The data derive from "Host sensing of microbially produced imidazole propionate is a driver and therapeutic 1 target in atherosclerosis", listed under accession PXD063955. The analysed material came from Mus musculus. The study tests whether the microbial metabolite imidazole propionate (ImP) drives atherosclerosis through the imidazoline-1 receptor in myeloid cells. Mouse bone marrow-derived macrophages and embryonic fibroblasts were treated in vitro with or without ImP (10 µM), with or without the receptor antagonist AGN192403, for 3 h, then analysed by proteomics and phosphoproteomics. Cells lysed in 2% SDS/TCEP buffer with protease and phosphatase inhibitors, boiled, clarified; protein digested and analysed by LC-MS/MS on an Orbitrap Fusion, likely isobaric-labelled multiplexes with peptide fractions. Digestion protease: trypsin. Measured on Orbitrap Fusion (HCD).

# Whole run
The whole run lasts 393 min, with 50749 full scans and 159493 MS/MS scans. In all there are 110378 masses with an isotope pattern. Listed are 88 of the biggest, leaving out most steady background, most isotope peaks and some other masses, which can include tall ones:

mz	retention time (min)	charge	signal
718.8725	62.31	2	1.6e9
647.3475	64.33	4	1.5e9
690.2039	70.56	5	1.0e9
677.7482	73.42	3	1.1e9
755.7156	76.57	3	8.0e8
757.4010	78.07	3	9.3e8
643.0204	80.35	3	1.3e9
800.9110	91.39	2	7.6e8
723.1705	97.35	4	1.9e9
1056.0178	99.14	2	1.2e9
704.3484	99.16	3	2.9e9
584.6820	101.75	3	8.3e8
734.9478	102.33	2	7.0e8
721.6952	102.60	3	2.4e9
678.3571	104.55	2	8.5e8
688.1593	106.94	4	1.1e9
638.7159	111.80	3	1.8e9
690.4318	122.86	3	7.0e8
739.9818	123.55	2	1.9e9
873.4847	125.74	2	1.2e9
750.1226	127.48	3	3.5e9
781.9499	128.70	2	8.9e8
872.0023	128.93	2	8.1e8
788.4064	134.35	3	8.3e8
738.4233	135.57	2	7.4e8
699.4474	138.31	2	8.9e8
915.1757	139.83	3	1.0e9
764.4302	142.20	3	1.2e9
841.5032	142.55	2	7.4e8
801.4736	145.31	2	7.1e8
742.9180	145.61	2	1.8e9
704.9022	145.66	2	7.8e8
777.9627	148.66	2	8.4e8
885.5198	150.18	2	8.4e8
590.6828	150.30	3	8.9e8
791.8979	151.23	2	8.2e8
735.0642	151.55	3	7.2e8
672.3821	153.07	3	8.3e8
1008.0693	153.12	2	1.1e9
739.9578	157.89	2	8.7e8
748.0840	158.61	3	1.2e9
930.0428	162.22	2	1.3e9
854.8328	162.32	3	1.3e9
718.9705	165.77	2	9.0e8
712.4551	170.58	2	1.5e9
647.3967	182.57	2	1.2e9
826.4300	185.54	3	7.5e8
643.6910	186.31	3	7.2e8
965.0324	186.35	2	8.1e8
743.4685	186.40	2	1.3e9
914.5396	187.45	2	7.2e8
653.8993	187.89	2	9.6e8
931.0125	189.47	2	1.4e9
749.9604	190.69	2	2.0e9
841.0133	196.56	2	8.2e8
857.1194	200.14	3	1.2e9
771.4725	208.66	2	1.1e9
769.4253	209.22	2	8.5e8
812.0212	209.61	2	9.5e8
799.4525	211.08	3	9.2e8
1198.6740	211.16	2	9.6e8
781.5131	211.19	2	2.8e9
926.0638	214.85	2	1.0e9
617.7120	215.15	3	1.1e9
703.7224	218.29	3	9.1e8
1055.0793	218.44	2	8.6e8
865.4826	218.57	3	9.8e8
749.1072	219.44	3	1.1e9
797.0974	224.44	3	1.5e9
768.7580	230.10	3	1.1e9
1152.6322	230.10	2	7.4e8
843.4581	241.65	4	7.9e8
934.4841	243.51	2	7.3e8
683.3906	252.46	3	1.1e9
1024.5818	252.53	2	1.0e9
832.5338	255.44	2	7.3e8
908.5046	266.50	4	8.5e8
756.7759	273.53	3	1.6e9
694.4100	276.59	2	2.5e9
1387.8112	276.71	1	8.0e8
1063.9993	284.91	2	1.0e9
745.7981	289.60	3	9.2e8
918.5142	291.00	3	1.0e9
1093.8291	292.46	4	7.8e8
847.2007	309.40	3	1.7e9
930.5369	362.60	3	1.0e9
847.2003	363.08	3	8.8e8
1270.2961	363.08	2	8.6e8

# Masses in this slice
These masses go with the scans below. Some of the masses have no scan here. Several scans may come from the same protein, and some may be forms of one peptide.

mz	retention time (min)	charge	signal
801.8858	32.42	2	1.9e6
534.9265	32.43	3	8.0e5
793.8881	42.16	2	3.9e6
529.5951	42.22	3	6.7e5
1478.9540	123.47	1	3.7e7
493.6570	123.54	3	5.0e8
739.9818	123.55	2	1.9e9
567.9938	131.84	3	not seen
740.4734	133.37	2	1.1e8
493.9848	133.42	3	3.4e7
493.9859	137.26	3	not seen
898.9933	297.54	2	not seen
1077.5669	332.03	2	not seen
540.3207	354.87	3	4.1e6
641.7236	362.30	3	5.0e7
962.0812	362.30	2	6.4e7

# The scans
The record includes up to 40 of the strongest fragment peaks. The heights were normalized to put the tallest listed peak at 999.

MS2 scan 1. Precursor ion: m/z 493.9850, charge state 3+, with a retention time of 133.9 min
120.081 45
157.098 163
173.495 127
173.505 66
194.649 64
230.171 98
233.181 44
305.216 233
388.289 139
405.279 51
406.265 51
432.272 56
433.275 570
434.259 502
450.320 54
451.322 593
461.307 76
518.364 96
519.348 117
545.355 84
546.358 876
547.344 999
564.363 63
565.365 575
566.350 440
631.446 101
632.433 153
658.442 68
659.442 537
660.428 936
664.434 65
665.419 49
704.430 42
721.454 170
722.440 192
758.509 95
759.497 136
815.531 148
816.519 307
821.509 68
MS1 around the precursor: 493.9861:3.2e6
First choice: [TMTpro]-QLIVGVN[Deamidated]K[TMTpro] (prob. 65%); or [TMTpro]-Q[Deamidated]LIVGVNK[TMTpro] (prob. 25%)
Source protein: Elongation factor 1-alpha 1 (Eef1a1, P10126) (or a close relative)
What each peak is, assuming the first: int VG = 157.098 | whole tag = 305.216 | a1 = 405.279 | b1 = 433.275 | y1 = 451.322 | a2 = 518.364 | b2 = 546.358 | y2 = 566.350 | a3 = 631.446 | b3 = 659.442 | y3 = 665.419 | y4-H2O = 704.430 | y4 = 722.440 | b4 = 758.509 | b5 = 815.531 | y5 = 821.509

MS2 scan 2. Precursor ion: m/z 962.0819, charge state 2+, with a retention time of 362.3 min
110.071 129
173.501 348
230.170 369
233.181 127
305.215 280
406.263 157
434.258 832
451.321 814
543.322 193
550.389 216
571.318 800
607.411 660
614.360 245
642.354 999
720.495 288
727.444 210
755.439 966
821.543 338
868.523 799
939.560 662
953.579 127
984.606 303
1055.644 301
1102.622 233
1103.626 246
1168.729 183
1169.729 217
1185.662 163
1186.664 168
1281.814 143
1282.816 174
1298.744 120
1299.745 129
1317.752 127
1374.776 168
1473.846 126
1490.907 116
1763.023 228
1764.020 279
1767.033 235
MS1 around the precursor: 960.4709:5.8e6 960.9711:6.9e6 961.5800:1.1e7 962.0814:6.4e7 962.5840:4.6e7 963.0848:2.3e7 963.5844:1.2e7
First choice: [TMTpro]-EHALLAYTLGVK[TMTpro] (prob. 99%)
Source protein: Elongation factor 1-alpha 1 (Eef1a1, P10126) (or a close relative)
What each peak is: immonium H = 110.071 | whole tag = 305.215 | a1 = 406.263 | b1 = 434.258 | y1 = 451.321 | a2 = 543.322 | y2 = 550.389 | b2 = 571.318 | y3 = 607.411 | a3 = 614.360 | b3 = 642.354 | y4 = 720.495 | a4 = 727.444 | b4 = 755.439 | y5 = 821.543 | b5 = 868.523 | b6 = 939.560 | p-NH3(2+) = 953.579 | y6 = 984.606 | y7 = 1055.644 | b7 = 1102.622 | b7 isotope = 1103.626 | y8 = 1168.729 | y8 isotope = 1169.729 | b8-H2O = 1185.662 | b8-H2O isotope = 1186.664 | y9 = 1281.814 | y9 isotope = 1282.816 | b9-H2O = 1298.744 | b9-H2O isotope = 1299.745

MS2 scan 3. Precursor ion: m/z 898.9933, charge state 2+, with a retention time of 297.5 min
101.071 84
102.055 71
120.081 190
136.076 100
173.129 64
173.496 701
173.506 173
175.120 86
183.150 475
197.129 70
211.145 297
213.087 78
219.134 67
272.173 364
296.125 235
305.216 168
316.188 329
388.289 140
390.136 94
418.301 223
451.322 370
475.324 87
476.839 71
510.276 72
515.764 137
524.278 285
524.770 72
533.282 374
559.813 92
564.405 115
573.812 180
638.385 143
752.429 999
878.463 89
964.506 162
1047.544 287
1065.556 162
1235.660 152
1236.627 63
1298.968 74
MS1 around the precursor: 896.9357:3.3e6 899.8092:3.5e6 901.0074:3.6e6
First choice: [TMTpro]-IGYNPDTVAFVPIS (prob. 99%)
Source protein: Elongation factor 1-alpha 1 (Eef1a1, P10126)
What each peak is: immonium F = 120.081 | immonium Y = 136.076 | y2 = 219.134 | whole tag = 305.216 | y3 = 316.188 | b1 = 418.301 | b2 = 475.324 | b3 = 638.385 | b4 = 752.429 | b6 = 964.506 | b7-H2O = 1047.544 | b7 = 1065.556 | b9 = 1235.660

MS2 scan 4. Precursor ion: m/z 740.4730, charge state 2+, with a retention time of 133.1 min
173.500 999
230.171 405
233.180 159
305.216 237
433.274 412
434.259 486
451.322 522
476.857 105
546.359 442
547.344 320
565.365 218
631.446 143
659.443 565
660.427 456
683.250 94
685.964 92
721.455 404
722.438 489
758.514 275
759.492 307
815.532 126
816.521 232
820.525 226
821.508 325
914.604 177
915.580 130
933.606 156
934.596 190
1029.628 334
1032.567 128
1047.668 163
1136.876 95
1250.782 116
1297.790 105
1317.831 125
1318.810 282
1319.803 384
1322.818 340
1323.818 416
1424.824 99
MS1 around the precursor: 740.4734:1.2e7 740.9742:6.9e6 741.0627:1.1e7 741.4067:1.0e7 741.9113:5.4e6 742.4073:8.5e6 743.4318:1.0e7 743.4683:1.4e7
First choice: [TMTpro]-QLIVGVN[Deamidated]K[TMTpro] (prob. 30%); or [TMTpro]-Q[Deamidated]LIVGVNK[TMTpro] (prob. 5%)
Source protein: Elongation factor 1-alpha 1 (Eef1a1, P10126) (or a close relative), if the peptide is right
What each peak is, assuming the first: whole tag = 305.216 | b1 = 433.274 | y1 = 451.322 | b2 = 546.359 | a3 = 631.446 | b3 = 659.443 | y4 = 722.438 | b4 = 758.514 | b5 = 815.532 | y5 = 821.508 | b6 = 914.604 | y6 = 934.596 | b7 = 1029.628 | y7 = 1047.668

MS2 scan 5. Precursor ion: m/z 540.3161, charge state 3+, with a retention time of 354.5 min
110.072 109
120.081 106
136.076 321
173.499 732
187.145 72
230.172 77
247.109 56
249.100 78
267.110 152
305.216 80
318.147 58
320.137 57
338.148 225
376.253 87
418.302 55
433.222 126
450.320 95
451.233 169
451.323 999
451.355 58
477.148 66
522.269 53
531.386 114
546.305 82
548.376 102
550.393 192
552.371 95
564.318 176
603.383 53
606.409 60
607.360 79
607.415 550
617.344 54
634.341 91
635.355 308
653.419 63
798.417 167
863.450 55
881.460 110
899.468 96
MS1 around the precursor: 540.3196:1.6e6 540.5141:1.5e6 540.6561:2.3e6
Relative to scan 2, the neutral mass is about 304.22 Da lighter. Shared peaks include that scan's y1, y2 and y3. Moved by the same mass: scan 2's b7 to 798.417.
First choice: EHALLAYTLGVK[TMTpro] (prob. 90%)
Source protein: Elongation factor 1-alpha 1 (Eef1a1, P10126) (or a close relative)
What each peak is: immonium H = 110.072 | immonium Y = 136.076 | b2-H2O = 249.100 | b2 = 267.110 | whole tag = 305.216 | b3-H2O = 320.137 | b3 = 338.148 | b4-H2O = 433.222 | b4 = 451.233 | y1 = 451.323 | b5-H2O = 546.305 | y2 = 550.393 | b5 = 564.318 | a6 = 607.360 | y3 = 607.415 | b6-H2O = 617.344 | b6 = 635.355 | b7 = 798.417 | b8-H2O = 881.460 | b8 = 899.468

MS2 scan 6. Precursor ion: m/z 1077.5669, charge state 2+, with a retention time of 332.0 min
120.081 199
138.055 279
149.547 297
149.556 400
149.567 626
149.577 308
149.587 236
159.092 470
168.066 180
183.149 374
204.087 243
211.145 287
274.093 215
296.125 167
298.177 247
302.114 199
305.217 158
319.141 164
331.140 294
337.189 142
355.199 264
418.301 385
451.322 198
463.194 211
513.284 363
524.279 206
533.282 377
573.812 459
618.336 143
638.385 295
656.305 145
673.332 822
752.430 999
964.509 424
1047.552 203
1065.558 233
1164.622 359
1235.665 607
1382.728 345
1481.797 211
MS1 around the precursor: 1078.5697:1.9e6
Compared with scan 3, this peptide measures about 357.15 Da heavier. Shared peaks include scan 3's b1, b3, b4, b6, b7 and b9. Moved by the same mass: that scan's y3 to 673.332 (y6 here).
First choice: [TMTpro]-IGYNPDTVAFVPISGWN (prob. 99%)
Source protein: Elongation factor 1-alpha 1 (Eef1a1, P10126)
What each peak is: immonium F = 120.081 | immonium W = 159.092 | int PI-CO = 183.149 | int PI = 211.145 | int PIS = 298.177 | y2-NH3 = 302.114 | whole tag = 305.217 | y2 = 319.141 | int SGW = 331.140 | int PISG = 355.199 | b1 = 418.301 | y4 = 463.194 | b3 = 638.385 | y6-NH3 = 656.305 | y6 = 673.332 | b4 = 752.430 | b6 = 964.509 | b7-H2O = 1047.552 | b7 = 1065.558 | b8 = 1164.622 | b9 = 1235.665 | b10 = 1382.728 | b11 = 1481.797

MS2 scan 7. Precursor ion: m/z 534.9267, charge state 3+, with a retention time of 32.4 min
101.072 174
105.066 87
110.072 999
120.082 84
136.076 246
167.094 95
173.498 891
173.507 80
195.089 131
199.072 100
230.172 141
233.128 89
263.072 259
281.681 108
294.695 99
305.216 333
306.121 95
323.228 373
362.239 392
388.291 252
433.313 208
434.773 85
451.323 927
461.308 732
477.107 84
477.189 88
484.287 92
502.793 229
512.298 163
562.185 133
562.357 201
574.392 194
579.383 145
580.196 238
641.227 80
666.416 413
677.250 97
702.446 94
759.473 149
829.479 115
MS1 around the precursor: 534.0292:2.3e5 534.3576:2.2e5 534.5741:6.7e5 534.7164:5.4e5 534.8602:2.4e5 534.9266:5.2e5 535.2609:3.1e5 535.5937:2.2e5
First choice: M[Oxidation]DSTEPPYSQK[TMTpro] (prob. 99%)
Source protein: Elongation factor 1-alpha 1 (Eef1a1, P10126)
What each peak is: immonium Q = 101.072 | immonium Y = 136.076 | b2-CH4SO = 199.072 | b2 = 263.072 | y2-NH3(2+) = 281.681 | whole tag = 305.216 | y1-H2O = 433.313 | y1 = 451.323 | y6(2+) = 512.298 | b5-H2O = 562.185 | y2-NH3 = 562.357 | y2 = 579.383 | b5 = 580.196 | y3 = 666.416 | b6 = 677.250 | y4 = 829.479

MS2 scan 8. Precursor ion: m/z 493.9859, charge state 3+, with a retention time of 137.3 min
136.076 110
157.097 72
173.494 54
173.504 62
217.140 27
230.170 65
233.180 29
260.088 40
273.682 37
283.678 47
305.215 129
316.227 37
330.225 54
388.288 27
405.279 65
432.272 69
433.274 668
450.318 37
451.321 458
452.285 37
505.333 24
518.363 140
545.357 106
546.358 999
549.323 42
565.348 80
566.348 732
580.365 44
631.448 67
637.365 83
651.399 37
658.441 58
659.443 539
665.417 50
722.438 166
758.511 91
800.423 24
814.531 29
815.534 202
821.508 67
First choice: [TMTpro]-QLIVGVN[Deamidated]K[TMTpro] (prob. 98%)
Source protein: Elongation factor 1-alpha 1 (Eef1a1, P10126) (or a close relative)
What each peak is: int VG = 157.097 | y2(2+) = 283.678 | whole tag = 305.215 | a1 = 405.279 | b1 = 433.274 | y1 = 451.321 | a2 = 518.363 | b2 = 546.358 | y2-NH3 = 549.323 | y2 = 566.348 | a3 = 631.448 | b3 = 659.443 | y3 = 665.417 | y4 = 722.438 | b4 = 758.511 | b5 = 815.534 | y5 = 821.508

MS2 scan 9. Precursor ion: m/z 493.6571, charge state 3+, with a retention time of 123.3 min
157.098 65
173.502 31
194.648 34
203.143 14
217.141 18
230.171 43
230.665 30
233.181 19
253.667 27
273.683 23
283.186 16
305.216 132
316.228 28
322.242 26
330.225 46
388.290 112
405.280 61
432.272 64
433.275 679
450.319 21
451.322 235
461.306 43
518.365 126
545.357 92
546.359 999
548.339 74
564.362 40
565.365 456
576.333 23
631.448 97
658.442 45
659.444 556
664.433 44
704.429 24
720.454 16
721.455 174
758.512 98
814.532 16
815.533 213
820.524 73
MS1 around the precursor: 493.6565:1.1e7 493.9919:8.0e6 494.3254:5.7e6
Relative to scan 8, this peptide measures about 0.99 Da lighter. Shared peaks include that scan's b1, b2, b3, b4, b5 and y1. Shifted by that mass, divided by the ion's charge: scan 8's y2 to 565.365, y2(2+) to 283.186, y3 to 664.433, y4 to 721.455, y5 to 820.524.
First choice: [TMTpro]-QLIVGVNK[TMTpro] (prob. 98%)
Source protein: Elongation factor 1-alpha 1 (Eef1a1, P10126) (or a close relative)
What each peak is: int VG = 157.098 | y2(2+) = 283.186 | whole tag = 305.216 | a1 = 405.280 | b1 = 433.275 | y1 = 451.322 | a2 = 518.365 | b2 = 546.359 | y2-NH3 = 548.339 | y2 = 565.365 | a3 = 631.448 | b3 = 659.444 | y3 = 664.433 | y4-NH3 = 704.429 | y4 = 721.455 | b4 = 758.512 | b5 = 815.533 | y5 = 820.524

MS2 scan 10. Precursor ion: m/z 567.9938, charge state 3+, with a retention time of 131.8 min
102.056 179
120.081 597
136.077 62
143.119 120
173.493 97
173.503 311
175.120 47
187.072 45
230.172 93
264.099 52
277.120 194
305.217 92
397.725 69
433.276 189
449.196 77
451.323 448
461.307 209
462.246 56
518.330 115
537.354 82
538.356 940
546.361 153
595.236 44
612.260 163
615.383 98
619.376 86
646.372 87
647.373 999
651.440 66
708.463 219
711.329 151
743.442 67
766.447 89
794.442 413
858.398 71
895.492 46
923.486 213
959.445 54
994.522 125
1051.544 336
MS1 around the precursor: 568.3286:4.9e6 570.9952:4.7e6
First choice: [TMTpro]-GVGEFEAGISK[TMTpro] (prob. 99%)
Source protein: Elongation factor 1-alpha 1 (Eef1a1, P10126) (or a close relative)
What each peak is: immonium E = 102.056 | immonium F = 120.081 | int GE = 187.072 | int EF = 277.120 | whole tag = 305.217 | y1 = 451.323 | b2 = 461.307 | b3 = 518.330 | y2 = 538.356 | a4 = 619.376 | b4 = 647.373 | y3 = 651.440 | y4 = 708.463 | a5 = 766.447 | b5 = 794.442 | a6 = 895.492 | b6 = 923.486 | b7 = 994.522 | b8 = 1051.544

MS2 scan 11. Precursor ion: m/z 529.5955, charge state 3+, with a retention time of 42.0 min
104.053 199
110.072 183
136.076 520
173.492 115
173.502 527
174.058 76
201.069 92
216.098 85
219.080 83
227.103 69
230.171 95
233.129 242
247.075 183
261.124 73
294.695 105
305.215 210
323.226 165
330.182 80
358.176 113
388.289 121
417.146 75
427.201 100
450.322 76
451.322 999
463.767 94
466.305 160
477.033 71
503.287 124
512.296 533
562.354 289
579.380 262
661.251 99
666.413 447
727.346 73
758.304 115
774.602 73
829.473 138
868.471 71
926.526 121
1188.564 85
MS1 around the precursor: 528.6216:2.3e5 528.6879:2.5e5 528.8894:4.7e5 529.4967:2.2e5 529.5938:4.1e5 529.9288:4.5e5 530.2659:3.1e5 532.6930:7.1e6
Relative to scan 7, this peptide measures about 15.99 Da lighter. Shared peaks include that scan's y1, y2, y3, y4 and y6(2+). Moved by the same mass: that scan's b2 to 247.075, b6 to 661.251.
First choice: MDSTEPPYSQK[TMTpro] (prob. 99%)
Source protein: Elongation factor 1-alpha 1 (Eef1a1, P10126)
What each peak is: immonium M = 104.053 | immonium Y = 136.076 | int SQ = 216.098 | a2 = 219.080 | int EP = 227.103 | int PY-CO = 233.129 | b2 = 247.075 | int PY = 261.124 | whole tag = 305.215 | int PPY = 358.176 | b4-H2O = 417.146 | y1 = 451.322 | y5(2+) = 463.767 | y6-H2O(2+) = 503.287 | y6(2+) = 512.296 | y2-NH3 = 562.354 | y2 = 579.380 | b6 = 661.251 | y3 = 666.413 | b7 = 758.304 | y4 = 829.473 | y5 = 926.526

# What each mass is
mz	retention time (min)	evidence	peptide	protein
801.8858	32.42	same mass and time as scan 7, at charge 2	M[Oxidation]DSTEPPYSQK[TMTpro]	Eef1a1
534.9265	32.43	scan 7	M[Oxidation]DSTEPPYSQK[TMTpro]	Eef1a1
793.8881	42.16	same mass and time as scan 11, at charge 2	MDSTEPPYSQK[TMTpro]	Eef1a1
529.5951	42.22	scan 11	MDSTEPPYSQK[TMTpro]	Eef1a1
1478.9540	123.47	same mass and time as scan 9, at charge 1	[TMTpro]-QLIVGVNK[TMTpro]	Eef1a1 (or a close relative)
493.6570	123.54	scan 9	[TMTpro]-QLIVGVNK[TMTpro]	Eef1a1 (or a close relative)
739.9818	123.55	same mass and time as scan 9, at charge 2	[TMTpro]-QLIVGVNK[TMTpro]	Eef1a1 (or a close relative)
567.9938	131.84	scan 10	[TMTpro]-GVGEFEAGISK[TMTpro]	Eef1a1 (or a close relative)
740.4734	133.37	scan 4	[TMTpro]-QLIVGVN[Deamidated]K[TMTpro] (only a guess)	Eef1a1 (or a close relative), if the peptide is right
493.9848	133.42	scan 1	[TMTpro]-QLIVGVN[Deamidated]K[TMTpro] (site uncertain)	Eef1a1 (or a close relative)
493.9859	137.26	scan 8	[TMTpro]-QLIVGVN[Deamidated]K[TMTpro]	Eef1a1 (or a close relative)
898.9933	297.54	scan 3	[TMTpro]-IGYNPDTVAFVPIS	Eef1a1
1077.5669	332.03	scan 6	[TMTpro]-IGYNPDTVAFVPISGWN	Eef1a1
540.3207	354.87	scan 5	EHALLAYTLGVK[TMTpro]	Eef1a1 (or a close relative)
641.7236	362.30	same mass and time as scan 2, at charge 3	[TMTpro]-EHALLAYTLGVK[TMTpro]	Eef1a1 (or a close relative)
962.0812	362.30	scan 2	[TMTpro]-EHALLAYTLGVK[TMTpro]	Eef1a1 (or a close relative)

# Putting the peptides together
- Scans 1, 2, 3, 5, 6, 7, 8, 9, 10 and 11: 6 peptides of Elongation factor 1-alpha 1 (Eef1a1, P10126). These scans cover residues 119-129, 135-165 and 181-197 of its 462 residues. 3 of the peptides could also come from a close relative. Scan 4 may belong here too.